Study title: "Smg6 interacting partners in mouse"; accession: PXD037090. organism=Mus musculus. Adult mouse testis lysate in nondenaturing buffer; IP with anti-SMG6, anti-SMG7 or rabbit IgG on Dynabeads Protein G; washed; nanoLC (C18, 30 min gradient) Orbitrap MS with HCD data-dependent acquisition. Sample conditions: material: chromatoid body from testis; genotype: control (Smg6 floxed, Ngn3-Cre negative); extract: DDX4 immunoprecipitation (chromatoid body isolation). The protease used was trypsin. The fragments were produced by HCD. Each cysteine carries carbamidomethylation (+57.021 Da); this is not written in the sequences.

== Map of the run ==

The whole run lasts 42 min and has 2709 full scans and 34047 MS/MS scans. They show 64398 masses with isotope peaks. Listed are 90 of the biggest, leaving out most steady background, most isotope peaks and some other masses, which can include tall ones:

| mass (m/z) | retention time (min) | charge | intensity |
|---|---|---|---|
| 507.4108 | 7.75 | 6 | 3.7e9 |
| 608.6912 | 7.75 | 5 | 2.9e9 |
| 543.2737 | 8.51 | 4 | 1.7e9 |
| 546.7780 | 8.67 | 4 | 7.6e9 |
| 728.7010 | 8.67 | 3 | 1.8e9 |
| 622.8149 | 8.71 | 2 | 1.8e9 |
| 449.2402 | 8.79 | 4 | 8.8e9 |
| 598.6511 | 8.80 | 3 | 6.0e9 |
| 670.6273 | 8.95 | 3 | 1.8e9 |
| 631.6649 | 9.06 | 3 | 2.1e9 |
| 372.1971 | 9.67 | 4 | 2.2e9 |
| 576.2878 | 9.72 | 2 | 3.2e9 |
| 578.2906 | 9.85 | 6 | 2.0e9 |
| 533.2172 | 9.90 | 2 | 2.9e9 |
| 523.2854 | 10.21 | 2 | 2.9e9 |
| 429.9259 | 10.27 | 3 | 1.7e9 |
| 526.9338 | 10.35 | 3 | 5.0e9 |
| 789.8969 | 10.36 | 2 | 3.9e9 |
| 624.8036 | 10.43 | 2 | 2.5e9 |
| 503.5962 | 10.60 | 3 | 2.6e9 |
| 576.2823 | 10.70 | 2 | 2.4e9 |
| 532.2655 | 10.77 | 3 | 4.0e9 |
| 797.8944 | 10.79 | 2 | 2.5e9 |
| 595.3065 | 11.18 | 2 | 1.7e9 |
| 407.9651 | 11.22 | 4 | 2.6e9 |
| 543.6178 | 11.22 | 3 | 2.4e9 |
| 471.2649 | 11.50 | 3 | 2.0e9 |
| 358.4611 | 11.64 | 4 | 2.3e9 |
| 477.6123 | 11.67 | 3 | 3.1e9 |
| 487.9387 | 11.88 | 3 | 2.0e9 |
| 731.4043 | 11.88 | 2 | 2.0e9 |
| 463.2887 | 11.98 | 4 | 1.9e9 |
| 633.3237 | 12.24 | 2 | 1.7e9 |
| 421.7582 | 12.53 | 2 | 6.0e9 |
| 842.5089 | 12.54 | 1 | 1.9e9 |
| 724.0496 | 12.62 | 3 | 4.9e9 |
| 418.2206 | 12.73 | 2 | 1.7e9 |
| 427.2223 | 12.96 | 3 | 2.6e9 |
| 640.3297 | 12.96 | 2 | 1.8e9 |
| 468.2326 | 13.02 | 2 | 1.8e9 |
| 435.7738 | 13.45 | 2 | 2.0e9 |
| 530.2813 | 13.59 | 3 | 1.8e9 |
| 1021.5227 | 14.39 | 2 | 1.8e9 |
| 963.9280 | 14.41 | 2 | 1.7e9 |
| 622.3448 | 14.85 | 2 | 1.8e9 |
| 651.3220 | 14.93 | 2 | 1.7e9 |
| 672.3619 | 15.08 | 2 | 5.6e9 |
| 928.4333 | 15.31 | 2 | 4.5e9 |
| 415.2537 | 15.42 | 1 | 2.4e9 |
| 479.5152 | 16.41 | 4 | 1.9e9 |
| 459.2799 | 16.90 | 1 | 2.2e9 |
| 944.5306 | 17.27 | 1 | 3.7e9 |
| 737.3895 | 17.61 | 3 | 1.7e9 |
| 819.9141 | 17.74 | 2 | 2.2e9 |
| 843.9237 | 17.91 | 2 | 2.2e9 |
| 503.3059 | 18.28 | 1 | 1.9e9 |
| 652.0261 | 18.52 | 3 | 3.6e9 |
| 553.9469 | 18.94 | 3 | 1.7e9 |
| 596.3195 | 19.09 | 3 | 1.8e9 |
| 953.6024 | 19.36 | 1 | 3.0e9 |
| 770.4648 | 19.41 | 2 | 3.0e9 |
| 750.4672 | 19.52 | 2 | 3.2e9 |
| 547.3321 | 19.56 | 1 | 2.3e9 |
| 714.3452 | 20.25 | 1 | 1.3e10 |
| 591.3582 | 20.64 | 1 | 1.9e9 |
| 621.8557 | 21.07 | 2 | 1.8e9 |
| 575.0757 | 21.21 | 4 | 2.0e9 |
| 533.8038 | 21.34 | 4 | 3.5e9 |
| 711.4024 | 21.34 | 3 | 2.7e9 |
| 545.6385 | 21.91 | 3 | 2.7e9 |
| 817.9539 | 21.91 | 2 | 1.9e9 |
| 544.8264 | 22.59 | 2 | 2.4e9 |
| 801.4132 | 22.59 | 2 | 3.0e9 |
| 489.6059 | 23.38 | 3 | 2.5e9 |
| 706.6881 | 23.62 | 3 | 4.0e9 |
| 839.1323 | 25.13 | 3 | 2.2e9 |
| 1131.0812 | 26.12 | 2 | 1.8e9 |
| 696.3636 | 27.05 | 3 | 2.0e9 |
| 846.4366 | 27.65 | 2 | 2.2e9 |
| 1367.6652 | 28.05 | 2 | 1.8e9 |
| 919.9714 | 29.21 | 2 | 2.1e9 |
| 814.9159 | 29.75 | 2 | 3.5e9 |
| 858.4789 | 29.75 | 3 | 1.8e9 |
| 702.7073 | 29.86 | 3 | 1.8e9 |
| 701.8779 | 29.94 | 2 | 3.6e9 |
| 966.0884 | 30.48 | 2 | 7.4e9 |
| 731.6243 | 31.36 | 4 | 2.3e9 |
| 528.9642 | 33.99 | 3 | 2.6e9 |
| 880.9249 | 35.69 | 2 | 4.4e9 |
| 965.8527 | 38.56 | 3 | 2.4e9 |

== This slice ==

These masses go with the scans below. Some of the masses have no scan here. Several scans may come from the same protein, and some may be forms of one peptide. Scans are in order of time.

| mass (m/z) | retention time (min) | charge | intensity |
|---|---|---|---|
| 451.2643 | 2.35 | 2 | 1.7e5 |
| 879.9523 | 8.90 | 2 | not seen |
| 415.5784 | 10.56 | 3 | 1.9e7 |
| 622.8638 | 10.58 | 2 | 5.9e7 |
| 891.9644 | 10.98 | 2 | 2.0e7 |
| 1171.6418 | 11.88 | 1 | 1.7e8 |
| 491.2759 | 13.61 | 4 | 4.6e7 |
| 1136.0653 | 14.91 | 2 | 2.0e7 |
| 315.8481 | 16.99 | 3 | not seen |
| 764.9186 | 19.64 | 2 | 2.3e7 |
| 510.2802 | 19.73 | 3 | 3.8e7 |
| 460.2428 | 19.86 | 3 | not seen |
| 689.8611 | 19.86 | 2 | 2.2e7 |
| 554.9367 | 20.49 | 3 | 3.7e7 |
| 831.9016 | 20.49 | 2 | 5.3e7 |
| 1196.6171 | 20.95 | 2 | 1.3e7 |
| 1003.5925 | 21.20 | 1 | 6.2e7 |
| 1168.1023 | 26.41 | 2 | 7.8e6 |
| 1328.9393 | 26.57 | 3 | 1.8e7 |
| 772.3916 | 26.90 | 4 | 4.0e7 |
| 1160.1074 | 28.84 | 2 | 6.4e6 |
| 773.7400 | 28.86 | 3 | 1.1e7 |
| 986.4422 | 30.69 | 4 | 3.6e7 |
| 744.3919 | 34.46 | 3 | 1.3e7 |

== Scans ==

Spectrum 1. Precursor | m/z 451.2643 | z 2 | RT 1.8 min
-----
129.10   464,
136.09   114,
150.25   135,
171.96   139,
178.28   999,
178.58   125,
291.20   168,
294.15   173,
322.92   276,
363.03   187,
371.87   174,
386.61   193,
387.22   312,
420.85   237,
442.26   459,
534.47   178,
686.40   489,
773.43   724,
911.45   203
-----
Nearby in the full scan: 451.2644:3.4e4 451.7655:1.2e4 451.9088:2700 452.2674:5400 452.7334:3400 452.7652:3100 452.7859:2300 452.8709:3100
Fragment ions: none made
Top hit: no reliable match

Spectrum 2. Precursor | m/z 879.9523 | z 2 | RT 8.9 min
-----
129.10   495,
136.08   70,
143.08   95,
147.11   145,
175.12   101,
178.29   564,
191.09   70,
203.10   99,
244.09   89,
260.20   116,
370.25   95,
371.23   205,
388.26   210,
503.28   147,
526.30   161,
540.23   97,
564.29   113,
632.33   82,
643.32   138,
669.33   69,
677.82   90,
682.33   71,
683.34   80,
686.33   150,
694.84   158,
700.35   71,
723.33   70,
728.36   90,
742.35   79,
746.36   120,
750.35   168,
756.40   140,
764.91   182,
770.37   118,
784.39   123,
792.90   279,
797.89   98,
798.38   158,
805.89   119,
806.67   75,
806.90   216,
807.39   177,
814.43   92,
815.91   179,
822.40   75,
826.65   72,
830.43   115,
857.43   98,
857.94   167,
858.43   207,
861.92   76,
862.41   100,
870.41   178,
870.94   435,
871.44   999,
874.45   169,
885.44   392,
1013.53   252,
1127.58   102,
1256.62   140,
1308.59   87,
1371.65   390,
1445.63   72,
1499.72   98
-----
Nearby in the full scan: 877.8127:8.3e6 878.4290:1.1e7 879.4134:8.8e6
Fragment ions: 147.11 y(1) +K, 260.20 y(2) +L, 388.26 y(3) +Q, 503.28 y(4) +D, 632.33 y(5) +E, 746.36 y(6) +N, 764.91 y(12)++, 643.32 b(5), 756.40 b(6) +L, 885.44 b(7) +E, 1013.53 b(8) +K, 1127.58 b(9) +N, 564.29 b(9)++, 1256.62 b(10) +E, 1371.65 b(11) +D, 686.33 b(11)++, 1499.72 b(12) +Q, 750.35 b(12)++, 806.90 b(13)++ +L, 129.10 y(1)-H2O, 370.25 y(3)-H2O, 371.23 y(3)-NH3, 728.36 y(6)-H2O, 857.43 y(7)-NH3, 677.82 b(11)-NH3++, 797.89 b(13)-H2O++, 798.38 b(13)-NH3++, 203.10 a(2), 870.94 precursor-H2O++, 871.44 precursor-NH3++, 244.09 int(NE)
Top hit: TEQQRLEKNEDQLK, firm, 99%
Source protein: Synaptonemal complex protein 1 (Sycp1, Q62209)

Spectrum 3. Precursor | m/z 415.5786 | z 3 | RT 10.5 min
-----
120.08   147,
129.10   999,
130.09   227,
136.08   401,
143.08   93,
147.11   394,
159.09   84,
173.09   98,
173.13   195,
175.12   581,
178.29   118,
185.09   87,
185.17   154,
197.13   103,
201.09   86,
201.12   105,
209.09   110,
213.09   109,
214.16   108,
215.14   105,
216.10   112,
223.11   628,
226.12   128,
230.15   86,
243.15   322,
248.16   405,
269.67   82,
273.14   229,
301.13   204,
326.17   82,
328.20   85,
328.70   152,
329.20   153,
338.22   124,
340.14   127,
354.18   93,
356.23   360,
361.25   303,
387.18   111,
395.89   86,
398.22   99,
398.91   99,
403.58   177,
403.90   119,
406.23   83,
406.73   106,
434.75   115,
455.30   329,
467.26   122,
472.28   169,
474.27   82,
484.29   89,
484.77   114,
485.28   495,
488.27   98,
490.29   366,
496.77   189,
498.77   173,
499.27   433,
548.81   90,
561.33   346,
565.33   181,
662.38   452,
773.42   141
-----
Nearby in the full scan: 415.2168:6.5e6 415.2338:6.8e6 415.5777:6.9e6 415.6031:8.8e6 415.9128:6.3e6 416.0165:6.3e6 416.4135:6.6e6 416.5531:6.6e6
Fragment ions: 147.11 y(1) +K, 248.16 y(2) +T, 361.25 y(3) +L, 490.29 y(4) +E, 561.33 y(5) +A, 662.38 y(6) +T, 243.15 b(2) +NK, 356.23 b(3) +L, 455.30 b(4) +V, 129.10 y(1)-H2O, 130.09 y(1)-NH3, 230.15 y(2)-H2O, 472.28 y(4)-H2O, 773.42 y(7)-NH3, 226.12 b(2)-NH3, 338.22 b(3)-H2O
Top hit: NKLVQTAELTK, firm, 99%
Source protein: Glia maturation factor beta (Gmfb, Q9CQI3)

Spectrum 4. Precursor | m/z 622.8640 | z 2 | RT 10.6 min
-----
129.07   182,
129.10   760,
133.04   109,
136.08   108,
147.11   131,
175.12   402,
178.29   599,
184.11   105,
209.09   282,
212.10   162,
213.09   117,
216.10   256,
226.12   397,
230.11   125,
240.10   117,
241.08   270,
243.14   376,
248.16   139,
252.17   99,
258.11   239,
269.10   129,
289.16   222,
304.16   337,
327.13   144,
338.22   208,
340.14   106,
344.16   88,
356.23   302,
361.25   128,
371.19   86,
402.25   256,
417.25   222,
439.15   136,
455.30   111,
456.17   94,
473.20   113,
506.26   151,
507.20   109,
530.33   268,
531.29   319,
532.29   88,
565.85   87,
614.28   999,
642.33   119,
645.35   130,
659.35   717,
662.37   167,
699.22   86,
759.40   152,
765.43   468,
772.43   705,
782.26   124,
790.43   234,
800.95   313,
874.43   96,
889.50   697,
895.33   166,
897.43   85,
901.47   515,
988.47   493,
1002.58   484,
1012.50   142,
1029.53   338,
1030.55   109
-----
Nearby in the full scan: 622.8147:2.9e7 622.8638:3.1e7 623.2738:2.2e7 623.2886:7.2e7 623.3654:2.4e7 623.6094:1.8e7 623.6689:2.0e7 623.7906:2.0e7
The same neutral mass as scan 3, at another charge and at about the same time. Recurring here: that scan's b(2), b(3), b(4), y(1), y(2), y(3) and y(6).
Fragment ions: 147.11 y(1) +K, 248.16 y(2) +T, 361.25 y(3) +L, 662.37 y(6) +TAE, 790.43 y(7) +Q, 889.50 y(8) +V, 1002.58 y(9) +L, 565.85 y(10)++ +K, 243.14 b(2) +NK, 356.23 b(3) +L, 455.30 b(4) +V, 129.10 y(1)-H2O, 645.35 y(6)-NH3, 772.43 y(7)-H2O, 226.12 b(2)-NH3, 338.22 b(3)-H2O
Top hit: NKLVQTAELTK, firm, 99%
Source protein: Glia maturation factor beta (Gmfb, Q9CQI3)

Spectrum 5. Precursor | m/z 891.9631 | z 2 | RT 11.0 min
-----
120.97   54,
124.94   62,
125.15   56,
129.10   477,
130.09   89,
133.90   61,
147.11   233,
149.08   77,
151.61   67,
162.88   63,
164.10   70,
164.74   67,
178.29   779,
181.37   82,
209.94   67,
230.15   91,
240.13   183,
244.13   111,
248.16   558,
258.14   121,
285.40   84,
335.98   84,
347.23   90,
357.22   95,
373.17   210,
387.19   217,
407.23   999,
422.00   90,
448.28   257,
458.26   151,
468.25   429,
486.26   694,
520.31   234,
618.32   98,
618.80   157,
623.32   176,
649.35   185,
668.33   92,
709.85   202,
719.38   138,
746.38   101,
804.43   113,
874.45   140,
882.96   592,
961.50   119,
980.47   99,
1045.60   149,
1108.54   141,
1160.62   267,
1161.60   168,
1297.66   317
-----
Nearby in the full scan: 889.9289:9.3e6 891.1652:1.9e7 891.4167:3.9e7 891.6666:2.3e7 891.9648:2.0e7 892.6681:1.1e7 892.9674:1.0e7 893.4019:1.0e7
Fragment ions: 147.11 y(1) +K, 248.16 y(2) +T, 347.23 y(3) +V, 448.28 y(4) +T, 1045.60 y(9), 1160.62 y(10) +D, 649.35 y(11)++ +H, 258.14 b(2) +EK, 387.19 b(3) +E, 486.26 b(4) +V, 623.32 b(5) +H, 1108.54 b(9), 618.80 b(10)++ +Q, 668.33 b(11)++ +V, 129.10 y(1)-H2O, 130.09 y(1)-NH3, 240.13 b(2)-H2O, 468.25 b(4)-H2O, 709.85 b(12)-H2O++, 230.15 a(2), 458.26 a(4), 882.96 precursor-H2O++
Top hit: EKEVHDLQEQVTVTK, firm, 99%
Source protein: Synaptonemal complex protein 1 (Sycp1, Q62209)

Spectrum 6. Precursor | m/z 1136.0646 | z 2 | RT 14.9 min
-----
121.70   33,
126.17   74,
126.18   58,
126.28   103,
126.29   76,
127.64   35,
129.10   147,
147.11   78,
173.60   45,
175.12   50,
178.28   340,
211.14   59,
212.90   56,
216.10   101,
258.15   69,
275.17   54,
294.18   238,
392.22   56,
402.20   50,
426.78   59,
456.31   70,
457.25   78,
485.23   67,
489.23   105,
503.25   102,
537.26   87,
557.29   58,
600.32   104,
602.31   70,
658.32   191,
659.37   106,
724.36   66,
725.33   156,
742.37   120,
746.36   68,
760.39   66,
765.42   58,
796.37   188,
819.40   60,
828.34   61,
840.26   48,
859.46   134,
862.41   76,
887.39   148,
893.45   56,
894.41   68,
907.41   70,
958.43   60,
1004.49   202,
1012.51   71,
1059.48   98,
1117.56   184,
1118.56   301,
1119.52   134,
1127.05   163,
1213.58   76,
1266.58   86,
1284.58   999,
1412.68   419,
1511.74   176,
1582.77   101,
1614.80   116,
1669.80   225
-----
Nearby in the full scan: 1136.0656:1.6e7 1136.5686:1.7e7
Fragment ions: 147.11 y(1) +K, 294.18 y(2) +F, 457.25 y(3) +Y, 658.32 y(5) +SN, 887.39 y(8) +GGD, 958.43 y(9) +A, 1059.48 y(10) +T, 1284.58 y(12) +PQ, 1412.68 y(13) +K, 1511.74 y(14) +V, 1582.77 y(15) +A, 1669.80 y(16) +S, 503.25 b(5), 602.31 b(6) +V, 760.39 b(8) +SA, 859.46 b(9) +V, 129.10 y(1)-H2O, 1266.58 y(12)-H2O, 485.23 b(5)-H2O, 742.37 b(8)-H2O, 1127.05 precursor-H2O++, 216.10 int(SQ), 258.15 int(VSA), 402.20 int(SSQV)
Top hit: LSSSQVSAVKPQTAGGDSNYFK, firm, 99%
Source protein: Synaptonemal complex protein 1 (Sycp1, Q62209)

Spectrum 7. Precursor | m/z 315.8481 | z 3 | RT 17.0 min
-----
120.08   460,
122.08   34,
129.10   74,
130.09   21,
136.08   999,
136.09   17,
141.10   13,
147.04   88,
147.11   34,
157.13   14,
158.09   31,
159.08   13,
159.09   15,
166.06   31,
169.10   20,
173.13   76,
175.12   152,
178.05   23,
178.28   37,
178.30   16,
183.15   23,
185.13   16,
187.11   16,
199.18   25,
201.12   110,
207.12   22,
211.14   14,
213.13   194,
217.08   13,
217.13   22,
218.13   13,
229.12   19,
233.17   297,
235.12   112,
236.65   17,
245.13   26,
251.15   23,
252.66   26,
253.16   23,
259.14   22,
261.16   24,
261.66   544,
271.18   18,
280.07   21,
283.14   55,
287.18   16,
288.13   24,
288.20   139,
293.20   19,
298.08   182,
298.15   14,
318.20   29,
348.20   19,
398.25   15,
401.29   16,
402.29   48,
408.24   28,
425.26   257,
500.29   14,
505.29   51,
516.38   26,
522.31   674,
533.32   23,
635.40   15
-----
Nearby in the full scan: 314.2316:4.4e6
Fragment ions: 175.12 y(1) +R, 288.20 y(2) +L, 425.26 y(3) +H, 213.13 y(3)++, 522.31 y(4) +P, 261.66 y(4)++, 635.40 y(5) +L, 318.20 y(5)++, 158.09 y(1)-NH3, 271.18 y(2)-NH3, 408.24 y(3)-NH3, 505.29 y(4)-NH3, 283.14 a(2), 183.15 int(LP-CO), 207.12 int(PH-CO), 211.14 int(LP), 233.17 int(FL-CO), 235.12 int(PH), 251.15 int(HL), 261.16 int(FL), 348.20 int(LPH), 120.08 F immonium, 136.08 Y immonium
Top hit: YFLPHLR, firm, 99%
Source protein: Alpha-1,3-mannosyl-glycoprotein 4-beta-N-acetylglucosaminyltransferase-like protein MGAT4D (Mgat4d, Q9D4R2)

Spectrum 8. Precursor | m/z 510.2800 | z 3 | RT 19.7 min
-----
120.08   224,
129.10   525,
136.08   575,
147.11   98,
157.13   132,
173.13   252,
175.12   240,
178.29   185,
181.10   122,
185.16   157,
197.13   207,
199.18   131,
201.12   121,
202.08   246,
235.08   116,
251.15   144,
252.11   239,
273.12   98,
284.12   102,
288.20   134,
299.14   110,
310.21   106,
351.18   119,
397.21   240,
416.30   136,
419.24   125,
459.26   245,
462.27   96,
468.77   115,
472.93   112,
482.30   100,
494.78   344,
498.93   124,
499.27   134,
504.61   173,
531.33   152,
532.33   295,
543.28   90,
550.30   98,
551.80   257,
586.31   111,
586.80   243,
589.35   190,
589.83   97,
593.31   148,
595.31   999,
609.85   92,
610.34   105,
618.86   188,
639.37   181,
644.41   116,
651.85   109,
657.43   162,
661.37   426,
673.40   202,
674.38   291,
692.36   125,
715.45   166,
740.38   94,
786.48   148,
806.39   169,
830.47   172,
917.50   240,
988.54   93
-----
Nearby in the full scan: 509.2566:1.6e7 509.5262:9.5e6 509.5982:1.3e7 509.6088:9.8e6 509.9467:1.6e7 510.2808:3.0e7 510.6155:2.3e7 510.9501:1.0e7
Fragment ions: 175.12 y(1) +R, 288.20 y(2) +L, 419.24 y(3) +M, 532.33 y(4) +I, 661.37 y(5) +E, 468.77 y(7)++ +FK, 589.83 y(9)++ +LE, 639.37 y(10)++ +V, 252.11 b(2) +NH, 351.18 b(3) +V, 593.31 b(5) +LE, 740.38 b(6) +F, 235.08 b(2)-NH3, 504.61 precursor-NH3+++, 120.08 F immonium
Top hit: NHVLEFKEIMLR, firm, 99%
Source protein: Alpha-1,3-mannosyl-glycoprotein 4-beta-N-acetylglucosaminyltransferase-like protein MGAT4D (Mgat4d, Q9D4R2)

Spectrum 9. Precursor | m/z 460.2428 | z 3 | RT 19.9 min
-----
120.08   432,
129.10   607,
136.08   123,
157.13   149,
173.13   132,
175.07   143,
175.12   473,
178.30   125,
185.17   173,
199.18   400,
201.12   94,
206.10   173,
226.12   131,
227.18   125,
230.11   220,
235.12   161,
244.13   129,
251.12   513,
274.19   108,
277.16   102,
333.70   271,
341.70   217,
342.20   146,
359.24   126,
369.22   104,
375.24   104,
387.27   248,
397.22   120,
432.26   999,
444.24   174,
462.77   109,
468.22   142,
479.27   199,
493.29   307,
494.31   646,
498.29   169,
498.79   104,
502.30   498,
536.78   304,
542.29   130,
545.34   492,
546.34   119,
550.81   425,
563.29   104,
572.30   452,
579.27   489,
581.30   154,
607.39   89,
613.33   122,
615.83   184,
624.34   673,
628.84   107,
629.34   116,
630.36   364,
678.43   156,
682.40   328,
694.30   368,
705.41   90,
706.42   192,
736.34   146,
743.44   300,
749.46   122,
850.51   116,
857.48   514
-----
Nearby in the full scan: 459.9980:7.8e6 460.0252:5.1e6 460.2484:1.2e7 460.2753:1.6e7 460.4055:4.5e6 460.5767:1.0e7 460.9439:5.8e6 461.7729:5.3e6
Fragment ions: 175.12 y(1) +R, 274.19 y(2) +V, 387.27 y(3) +L, 502.30 y(4) +D, 630.36 y(5) +Q, 743.44 y(6) +L, 857.48 y(7) +N, 493.29 y(8)++ +K, 550.81 y(9)++ +D, 624.34 y(10)++ +F, 613.33 y(5)-NH3, 542.29 y(9)-NH3++, 615.83 y(10)-NH3++, 251.12 a(2), 120.08 F immonium
Top hit: MFDKNLQDLVR, firm, 99%
Source protein: AP-3 complex subunit delta-1 (Ap3d1, O54774)
Another precursor seems to contribute: DSHKLLADFQHIGSIR [z=4] - 375.24 y(3), 432.26 y(4), 468.22 b(4), 545.34 y(5), 581.30 b(5), 682.40 y(6)

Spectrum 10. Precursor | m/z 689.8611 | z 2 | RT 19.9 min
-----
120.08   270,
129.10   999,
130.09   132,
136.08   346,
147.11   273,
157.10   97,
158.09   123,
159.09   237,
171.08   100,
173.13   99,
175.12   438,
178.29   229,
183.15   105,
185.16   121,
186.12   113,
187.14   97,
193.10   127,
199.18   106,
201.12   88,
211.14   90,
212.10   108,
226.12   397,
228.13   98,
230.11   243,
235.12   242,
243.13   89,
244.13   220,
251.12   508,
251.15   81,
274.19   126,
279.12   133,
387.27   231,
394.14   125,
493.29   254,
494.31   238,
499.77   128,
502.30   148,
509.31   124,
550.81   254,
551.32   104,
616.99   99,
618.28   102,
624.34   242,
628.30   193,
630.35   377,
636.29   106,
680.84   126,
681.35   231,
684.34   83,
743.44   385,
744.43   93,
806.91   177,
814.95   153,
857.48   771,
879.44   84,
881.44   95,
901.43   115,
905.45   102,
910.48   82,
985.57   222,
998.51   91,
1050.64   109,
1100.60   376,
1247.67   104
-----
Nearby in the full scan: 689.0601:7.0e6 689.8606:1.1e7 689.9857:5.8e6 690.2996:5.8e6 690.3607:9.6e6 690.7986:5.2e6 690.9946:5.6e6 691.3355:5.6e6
The same neutral mass as scan 9, in a different charge state and at about the same time. Recurring here: that scan's y(3), y(4), y(5), y(6), y(7), y(8)++, y(9)++ and y(10)++.
Fragment ions: 175.12 y(1) +R, 274.19 y(2) +V, 387.27 y(3) +L, 502.30 y(4) +D, 630.35 y(5) +Q, 743.44 y(6) +L, 857.48 y(7) +N, 985.57 y(8) +K, 493.29 y(8)++, 1100.60 y(9) +D, 550.81 y(9)++, 1247.67 y(10) +F, 624.34 y(10)++, 279.12 b(2) +MF, 394.14 b(3) +D, 158.09 y(1)-NH3, 618.28 b(5)-H2O, 251.12 a(2), 681.35 precursor-NH3++, 228.13 int(NL), 244.13 int(DK), 120.08 F immonium
Top hit: MFDKNLQDLVR, firm, 99%
Source protein: AP-3 complex subunit delta-1 (Ap3d1, O54774)

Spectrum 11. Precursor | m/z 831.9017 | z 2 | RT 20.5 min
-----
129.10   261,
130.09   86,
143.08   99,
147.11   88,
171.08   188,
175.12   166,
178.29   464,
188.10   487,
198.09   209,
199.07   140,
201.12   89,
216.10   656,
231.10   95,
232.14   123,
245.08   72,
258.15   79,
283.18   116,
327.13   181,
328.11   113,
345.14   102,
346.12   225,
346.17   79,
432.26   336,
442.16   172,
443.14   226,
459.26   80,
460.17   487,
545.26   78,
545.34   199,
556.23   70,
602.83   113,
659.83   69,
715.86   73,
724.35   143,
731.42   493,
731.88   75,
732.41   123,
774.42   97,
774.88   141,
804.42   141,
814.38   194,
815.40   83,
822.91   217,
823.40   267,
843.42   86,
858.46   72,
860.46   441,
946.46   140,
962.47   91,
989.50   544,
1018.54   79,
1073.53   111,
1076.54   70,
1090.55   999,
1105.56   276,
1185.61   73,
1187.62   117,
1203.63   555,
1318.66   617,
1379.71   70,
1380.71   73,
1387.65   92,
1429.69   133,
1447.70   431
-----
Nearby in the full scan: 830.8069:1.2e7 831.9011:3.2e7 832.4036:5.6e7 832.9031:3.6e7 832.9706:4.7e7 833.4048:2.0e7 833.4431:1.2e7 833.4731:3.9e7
Fragment ions: 147.11 y(1) +K, 432.26 y(3) +RE, 545.34 y(4) +L, 731.42 y(5) +W, 860.46 y(6) +E, 989.50 y(7) +E, 1090.55 y(8) +T, 1203.63 y(9) +L, 1318.66 y(10) +D, 659.83 y(10)++, 1447.70 y(11) +E, 724.35 y(11)++, 774.88 y(12)++ +T, 216.10 b(2) +NT, 345.14 b(3) +E, 460.17 b(4) +D, 1387.65 b(11), 129.10 y(1)-H2O, 130.09 y(1)-NH3, 258.15 y(2)-H2O, 1073.53 y(8)-NH3, 1429.69 y(11)-H2O, 198.09 b(2)-H2O, 199.07 b(2)-NH3, 327.13 b(3)-H2O, 328.11 b(3)-NH3, 442.16 b(4)-H2O, 443.14 b(4)-NH3, 188.10 a(2), 231.10 int(TE), 245.08 int(ED), 346.12 int(TED)
Top hit: NTEDLTEEWLREK, firm, 99%
Source protein: Glia maturation factor beta (Gmfb, Q9CQI3)

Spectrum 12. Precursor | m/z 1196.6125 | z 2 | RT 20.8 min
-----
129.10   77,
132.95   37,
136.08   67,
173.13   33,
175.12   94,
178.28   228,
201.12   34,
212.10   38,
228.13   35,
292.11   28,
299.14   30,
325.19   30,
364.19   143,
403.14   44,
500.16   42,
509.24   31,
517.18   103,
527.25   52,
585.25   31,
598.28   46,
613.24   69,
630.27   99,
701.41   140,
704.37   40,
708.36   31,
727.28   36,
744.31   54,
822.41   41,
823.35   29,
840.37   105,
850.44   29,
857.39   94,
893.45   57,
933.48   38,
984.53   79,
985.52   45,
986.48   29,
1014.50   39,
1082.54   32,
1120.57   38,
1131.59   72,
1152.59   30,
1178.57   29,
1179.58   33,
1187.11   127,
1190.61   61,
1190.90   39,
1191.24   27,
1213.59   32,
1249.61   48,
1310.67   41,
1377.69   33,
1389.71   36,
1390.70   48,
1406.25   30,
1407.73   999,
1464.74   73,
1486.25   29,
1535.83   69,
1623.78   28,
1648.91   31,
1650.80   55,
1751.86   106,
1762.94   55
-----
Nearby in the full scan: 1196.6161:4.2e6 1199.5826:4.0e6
Fragment ions: 175.12 y(1) +R, 701.41 y(5), 984.53 y(8) +PAD, 1310.67 y(11) +PTQ, 1407.73 y(12) +P, 704.37 y(12)++, 1535.83 y(13) +K, 1648.91 y(14) +L, 1762.94 y(15) +N, 403.14 b(3) +CNQ, 517.18 b(4) +N, 630.27 b(5) +I, 744.31 b(6) +N, 857.39 b(7) +L, 1082.54 b(9) +KP, 1179.58 b(10) +P, 1389.71 y(12)-H2O, 500.16 b(4)-NH3, 613.24 b(5)-NH3, 727.28 b(6)-NH3, 840.37 b(7)-NH3, 1390.70 b(12)-H2O, 228.13 int(NI)
Top hit: CNQNINLKPPTQPADQLVWR, firm, 99%
Source protein: 85/88 kDa calcium-independent phospholipase A2 (Pla2g6, P97819)

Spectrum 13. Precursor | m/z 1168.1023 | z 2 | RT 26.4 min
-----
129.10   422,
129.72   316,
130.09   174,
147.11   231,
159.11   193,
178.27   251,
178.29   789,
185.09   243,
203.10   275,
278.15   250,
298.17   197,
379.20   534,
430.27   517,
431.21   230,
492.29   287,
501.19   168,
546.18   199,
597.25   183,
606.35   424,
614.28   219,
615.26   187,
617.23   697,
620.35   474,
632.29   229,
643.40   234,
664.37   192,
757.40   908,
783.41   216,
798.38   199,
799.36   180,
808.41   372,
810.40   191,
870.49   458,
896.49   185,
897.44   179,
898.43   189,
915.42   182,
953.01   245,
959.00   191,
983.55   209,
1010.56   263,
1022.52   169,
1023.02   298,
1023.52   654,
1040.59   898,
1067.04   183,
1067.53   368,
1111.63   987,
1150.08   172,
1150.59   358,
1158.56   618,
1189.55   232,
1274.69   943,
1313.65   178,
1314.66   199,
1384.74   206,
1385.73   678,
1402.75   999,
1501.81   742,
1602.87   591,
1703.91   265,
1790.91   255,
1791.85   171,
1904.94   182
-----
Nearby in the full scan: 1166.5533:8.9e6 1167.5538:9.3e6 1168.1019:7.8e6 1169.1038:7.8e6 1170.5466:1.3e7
Fragment ions: 147.11 y(1) +K, 278.15 y(2) +M, 379.20 y(3) +T, 492.29 y(4) +L, 620.35 y(5) +Q, 757.40 y(6) +H, 870.49 y(7) +L, 1040.59 y(9) +GL, 1111.63 y(10) +A, 1274.69 y(11) +Y, 1402.75 y(12) +Q, 1501.81 y(13) +V, 1602.87 y(14) +T, 1703.91 y(15) +T, 953.01 y(17)++ +NS, 1067.04 y(19)++ +LD, 203.10 b(2) +TT, 431.21 b(4) +LD, 632.29 b(6) +NS, 129.10 y(1)-H2O, 130.09 y(1)-NH3, 1384.74 y(12)-H2O, 1385.73 y(12)-NH3, 185.09 b(2)-H2O, 298.17 b(3)-H2O, 614.28 b(6)-H2O, 615.26 b(6)-NH3
Top hit: TTLDNSTTVQYAGLLHQLTMK, firm, 99%
Source protein: Dynein light chain roadblock-type 2 (Dynlrb2, Q9DAJ5)

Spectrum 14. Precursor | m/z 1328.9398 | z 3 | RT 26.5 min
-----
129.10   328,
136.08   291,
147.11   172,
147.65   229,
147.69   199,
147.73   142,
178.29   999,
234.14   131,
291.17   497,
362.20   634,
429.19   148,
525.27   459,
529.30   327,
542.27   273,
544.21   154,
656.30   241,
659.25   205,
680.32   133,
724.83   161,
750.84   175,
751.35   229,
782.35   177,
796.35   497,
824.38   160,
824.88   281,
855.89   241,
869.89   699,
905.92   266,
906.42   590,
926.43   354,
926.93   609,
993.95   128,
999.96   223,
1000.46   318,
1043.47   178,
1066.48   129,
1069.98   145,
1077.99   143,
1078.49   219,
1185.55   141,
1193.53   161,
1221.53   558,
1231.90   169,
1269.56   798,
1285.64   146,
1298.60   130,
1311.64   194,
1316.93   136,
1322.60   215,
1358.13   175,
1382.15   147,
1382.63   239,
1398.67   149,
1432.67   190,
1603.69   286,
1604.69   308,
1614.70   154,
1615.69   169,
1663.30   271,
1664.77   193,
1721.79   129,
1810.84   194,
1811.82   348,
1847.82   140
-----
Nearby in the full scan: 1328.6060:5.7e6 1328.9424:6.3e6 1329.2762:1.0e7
Fragment ions: 147.11 y(1) +K, 234.14 y(2) +S, 291.17 y(3) +G, 362.20 y(4) +A, 525.27 y(5) +Y, 656.30 y(6) +M, 1043.47 y(9) +QQM, 1269.56 y(11) +PE, 1614.70 y(14) +GCK, 1810.84 y(16) +PV, 905.92 y(16)++, 1066.48 y(19)++ +FSS, 1185.55 y(31)+++, 429.19 b(3) +YQH, 544.21 b(4) +D, 659.25 b(5) +D, 1221.53 b(10), 796.35 b(13)++ +PLC, 869.89 b(14)++ +F, 926.43 b(15)++ +I, 999.96 b(16)++ +F, 129.10 y(1)-H2O, 1077.99 b(18)-H2O++, 1078.49 b(18)-NH3++, 1193.53 a(10), 1322.60 precursor-NH3+++, 542.27 int(PVGCK), 136.08 Y immonium, 906.42 y(16)++ isotope, 926.93 b(15)++ isotope, 1000.46 b(16)++ isotope, 1615.69 y(14) isotope
Top hit: YQHDDGRVSYPLCFIFSSPVGCKPEQQMMYAGSK via the M+2 peak, firm, 99%
Source protein: Glia maturation factor beta (Gmfb, Q9CQI3)

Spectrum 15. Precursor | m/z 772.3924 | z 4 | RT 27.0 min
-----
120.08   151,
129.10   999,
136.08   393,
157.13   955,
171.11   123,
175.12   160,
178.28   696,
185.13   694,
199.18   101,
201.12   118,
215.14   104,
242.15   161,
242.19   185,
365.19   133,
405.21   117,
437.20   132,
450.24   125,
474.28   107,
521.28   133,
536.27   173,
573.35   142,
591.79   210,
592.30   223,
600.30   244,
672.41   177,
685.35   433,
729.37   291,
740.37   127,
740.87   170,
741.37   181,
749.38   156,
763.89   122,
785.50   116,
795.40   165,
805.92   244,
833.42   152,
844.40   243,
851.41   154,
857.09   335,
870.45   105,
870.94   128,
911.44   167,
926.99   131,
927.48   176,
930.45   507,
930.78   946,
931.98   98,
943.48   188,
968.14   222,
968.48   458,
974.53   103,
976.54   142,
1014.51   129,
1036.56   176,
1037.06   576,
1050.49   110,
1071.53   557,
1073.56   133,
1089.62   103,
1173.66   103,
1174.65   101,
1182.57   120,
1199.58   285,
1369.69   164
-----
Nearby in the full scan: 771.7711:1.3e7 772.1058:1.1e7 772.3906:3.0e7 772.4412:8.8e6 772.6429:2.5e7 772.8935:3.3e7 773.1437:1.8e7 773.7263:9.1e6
Fragment ions: 175.12 y(1) +R, 450.24 y(4) +AFG, 521.28 y(5) +A, 729.37 y(7) +HA, 365.19 y(7)++, 844.40 y(8) +D, 943.48 y(9) +V, 1014.51 y(10) +A, 1071.53 y(11) +G, 536.27 y(11)++, 1199.58 y(12) +Q, 600.30 y(12)++, 1369.69 y(14) +GI, 685.35 y(14)++, 749.38 y(15)++ +Q, 805.92 y(16)++ +L, 870.45 y(17)++ +E, 926.99 y(18)++ +L, 833.42 y(23)+++, 857.09 y(24)+++ +A, 911.44 y(25)+++ +Y, 930.45 y(26)+++ +G, 968.14 y(27)+++ +L, 185.13 b(2) +AL, 795.40 b(14)++, 1182.57 y(12)-NH3, 591.79 y(12)-NH3++, 740.37 y(15)-H2O++, 740.87 y(15)-NH3++, 157.13 a(2), 171.11 int(LG), 242.15 int(LQ), 242.19 int(KL), 405.21 int(LGYA), 120.08 F immonium, 136.08 Y immonium, 741.37 y(15)-NH3++ isotope, 870.94 y(17)++ isotope, 930.78 y(26)+++ isotope, 968.48 y(27)+++ isotope
Top hit: ALLGYADNQCKLELQGIQGAVDHAAAFGR, firm, 99%
Source protein: Glyoxalase domain-containing protein 4 (Glod4, Q9CPV4)

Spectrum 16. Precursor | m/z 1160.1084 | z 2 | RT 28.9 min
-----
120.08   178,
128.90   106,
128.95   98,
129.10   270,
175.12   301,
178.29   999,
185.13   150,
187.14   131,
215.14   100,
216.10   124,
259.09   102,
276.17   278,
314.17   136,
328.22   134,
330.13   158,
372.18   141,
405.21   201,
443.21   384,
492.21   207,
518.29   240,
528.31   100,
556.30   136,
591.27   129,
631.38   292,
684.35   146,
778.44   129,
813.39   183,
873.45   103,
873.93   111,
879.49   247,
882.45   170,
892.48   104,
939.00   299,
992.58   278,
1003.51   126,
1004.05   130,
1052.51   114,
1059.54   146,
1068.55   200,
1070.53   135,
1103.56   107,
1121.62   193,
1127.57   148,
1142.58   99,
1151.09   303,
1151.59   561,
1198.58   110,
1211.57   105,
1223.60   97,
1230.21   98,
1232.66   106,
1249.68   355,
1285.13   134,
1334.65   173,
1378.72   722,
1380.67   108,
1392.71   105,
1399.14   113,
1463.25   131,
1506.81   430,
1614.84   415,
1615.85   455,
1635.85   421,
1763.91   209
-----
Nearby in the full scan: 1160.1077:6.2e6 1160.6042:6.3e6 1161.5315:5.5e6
Fragment ions: 175.12 y(1) +R, 276.17 y(2) +T, 405.21 y(3) +E, 518.29 y(4) +L, 631.38 y(5) +L, 778.44 y(6) +F, 879.49 y(7) +T, 992.58 y(8) +L, 1121.62 y(9) +E, 1249.68 y(10) +Q, 1378.72 y(11) +E, 1506.81 y(12) +K, 1635.85 y(13) +E, 1763.91 y(14) +Q, 882.45 y(14)++, 939.00 y(15)++ +L, 1003.51 y(16)++ +E, 1103.56 y(18)++ +AE, 185.13 b(2) +LA, 314.17 b(3) +E, 443.21 b(4) +E, 556.30 b(5) +L, 684.35 b(6) +Q, 813.39 b(7) +E, 1070.53 b(9) +KE, 1198.58 b(10) +Q, 1232.66 y(10)-NH3, 873.45 y(14)-H2O++, 873.93 y(14)-NH3++, 1059.54 y(17)-NH3++, 1052.51 b(9)-H2O, 1151.09 precursor-H2O++, 1151.59 precursor-NH3++, 187.14 int(LT-CO), 215.14 int(LT), 259.09 int(EE), 330.13 int(AEE), 120.08 F immonium
Top hit: LAEELQEKEQELTFLLETR, firm, 99%
Source protein: Synaptonemal complex protein 1 (Sycp1, Q62209)

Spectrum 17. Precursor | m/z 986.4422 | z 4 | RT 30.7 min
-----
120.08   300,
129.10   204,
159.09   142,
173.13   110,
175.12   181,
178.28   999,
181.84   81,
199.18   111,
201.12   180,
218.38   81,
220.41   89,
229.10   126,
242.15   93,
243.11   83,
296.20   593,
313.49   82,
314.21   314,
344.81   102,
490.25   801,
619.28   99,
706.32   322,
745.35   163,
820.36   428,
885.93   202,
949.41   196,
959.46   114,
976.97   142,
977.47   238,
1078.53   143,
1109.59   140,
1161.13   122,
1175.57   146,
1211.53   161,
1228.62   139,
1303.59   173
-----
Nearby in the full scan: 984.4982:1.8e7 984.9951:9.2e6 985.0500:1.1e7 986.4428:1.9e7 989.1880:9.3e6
Fragment ions: 175.12 y(1) +R, 490.25 y(4) +PMS, 619.28 y(5) +E, 706.32 y(6) +S, 820.36 y(7) +N, 949.41 y(8) +E, 201.12 b(2) +LS, 314.21 b(3) +I, 296.20 b(3)-H2O, 173.13 a(2), 229.10 int(PM), 120.08 F immonium
Top hit: LSILPMLEQVANSGSCHYQEGVNDSDFENSEPMSR via the M+2 peak, tentative, 50% or anything else, tentative, 50%
Source protein: Synaptonemal complex protein 1 (Sycp1, Q62209), if the peptide is right

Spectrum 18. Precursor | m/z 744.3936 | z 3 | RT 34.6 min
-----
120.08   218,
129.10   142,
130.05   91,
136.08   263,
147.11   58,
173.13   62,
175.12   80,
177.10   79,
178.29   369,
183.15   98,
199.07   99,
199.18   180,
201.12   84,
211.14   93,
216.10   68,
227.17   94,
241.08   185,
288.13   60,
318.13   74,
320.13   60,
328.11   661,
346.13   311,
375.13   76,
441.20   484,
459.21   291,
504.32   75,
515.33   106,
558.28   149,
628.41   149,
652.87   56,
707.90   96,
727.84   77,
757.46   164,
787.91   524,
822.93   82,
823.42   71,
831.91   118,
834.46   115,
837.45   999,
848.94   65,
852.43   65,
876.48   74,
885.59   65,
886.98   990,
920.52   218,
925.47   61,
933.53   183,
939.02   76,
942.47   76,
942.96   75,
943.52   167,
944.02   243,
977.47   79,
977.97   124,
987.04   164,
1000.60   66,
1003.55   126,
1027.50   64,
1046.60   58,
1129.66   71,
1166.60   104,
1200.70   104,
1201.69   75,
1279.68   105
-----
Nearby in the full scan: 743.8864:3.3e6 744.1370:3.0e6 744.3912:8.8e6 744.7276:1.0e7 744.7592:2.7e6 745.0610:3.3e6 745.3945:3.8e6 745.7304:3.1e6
Fragment ions: 147.11 y(1) +K, 885.59 y(7), 1000.60 y(8) +D, 1129.66 y(9) +E, 1200.70 y(10) +A, 707.90 y(12)++ +DV, 787.91 y(13)++ +C, 837.45 y(14)++ +V, 886.98 y(15)++ +V, 943.52 y(16)++ +L, 987.04 y(17)++ +S, 130.05 b(1) +(ac)-S, 346.13 b(3) +ES, 459.21 b(4) +L, 558.28 b(5) +V, 129.10 y(1)-H2O, 241.08 b(2)-H2O, 328.11 b(3)-H2O, 441.20 b(4)-H2O, 318.13 a(3), 173.13 int(SL-CO), 201.12 int(SL), 375.13 int(VCD), 944.02 y(16)++ isotope
Top hit: (ac)-SESLVVCDVAEDLVEKLRK, firm, 99%
Source protein: Glia maturation factor beta (Gmfb, Q9CQI3)

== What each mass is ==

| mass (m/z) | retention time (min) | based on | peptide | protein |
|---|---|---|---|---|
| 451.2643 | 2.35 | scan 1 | unknown | - |
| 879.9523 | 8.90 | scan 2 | TEQQRLEKNEDQLK | Sycp1 |
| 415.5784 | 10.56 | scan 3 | NKLVQTAELTK | Gmfb |
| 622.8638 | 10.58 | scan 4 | NKLVQTAELTK | Gmfb |
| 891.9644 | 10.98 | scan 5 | EKEVHDLQEQVTVTK | Sycp1 |
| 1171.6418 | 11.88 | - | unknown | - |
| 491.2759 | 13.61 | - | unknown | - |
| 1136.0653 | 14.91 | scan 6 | LSSSQVSAVKPQTAGGDSNYFK | Sycp1 |
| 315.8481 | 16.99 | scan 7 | YFLPHLR | Mgat4d |
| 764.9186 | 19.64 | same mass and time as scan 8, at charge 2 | NHVLEFKEIMLR | Mgat4d |
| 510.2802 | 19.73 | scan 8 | NHVLEFKEIMLR | Mgat4d |
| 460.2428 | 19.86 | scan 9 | MFDKNLQDLVR | Ap3d1 |
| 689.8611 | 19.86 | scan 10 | MFDKNLQDLVR | Ap3d1 |
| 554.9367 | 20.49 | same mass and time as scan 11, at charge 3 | NTEDLTEEWLREK | Gmfb |
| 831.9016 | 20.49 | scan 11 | NTEDLTEEWLREK | Gmfb |
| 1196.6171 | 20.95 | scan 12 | CNQNINLKPPTQPADQLVWR | Pla2g6 |
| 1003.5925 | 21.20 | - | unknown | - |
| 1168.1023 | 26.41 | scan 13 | TTLDNSTTVQYAGLLHQLTMK | Dynlrb2 |
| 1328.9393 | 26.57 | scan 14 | YQHDDGRVSYPLCFIFSSPVGCKPEQQMMYAGSK via the M+2 peak | Gmfb |
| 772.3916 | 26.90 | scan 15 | ALLGYADNQCKLELQGIQGAVDHAAAFGR | Glod4 |
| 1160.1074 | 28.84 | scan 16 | LAEELQEKEQELTFLLETR | Sycp1 |
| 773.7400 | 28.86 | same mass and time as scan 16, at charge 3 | LAEELQEKEQELTFLLETR | Sycp1 |
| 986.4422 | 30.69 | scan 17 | LSILPMLEQVANSGSCHYQEGVNDSDFENSEPMSR via the M+2 peak (uncertain) | Sycp1, if the peptide is right |
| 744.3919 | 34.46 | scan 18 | (ac)-SESLVVCDVAEDLVEKLRK | Gmfb |

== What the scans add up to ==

- Scans 2, 5, 6 and 16: 4 peptides of Synaptonemal complex protein 1 (Sycp1, Q62209). These scans cover residues 15-36, 390-403 and 453-486 of its 993 residues. Scan 17 may belong here too.
- Scans 3, 4, 11, 14 and 18: 4 peptides of Glia maturation factor beta (Gmfb, Q9CQI3). These scans cover residues 2-20, 75-119 and 125-137 of its 142 residues.
- Scans 7 and 8: 2 peptides of Alpha-1,3-mannosyl-glycoprotein 4-beta-N-acetylglucosaminyltransferase-like protein MGAT4D (Mgat4d, Q9D4R2). These scans cover residues 40-51 and 107-113 of its 373 residues.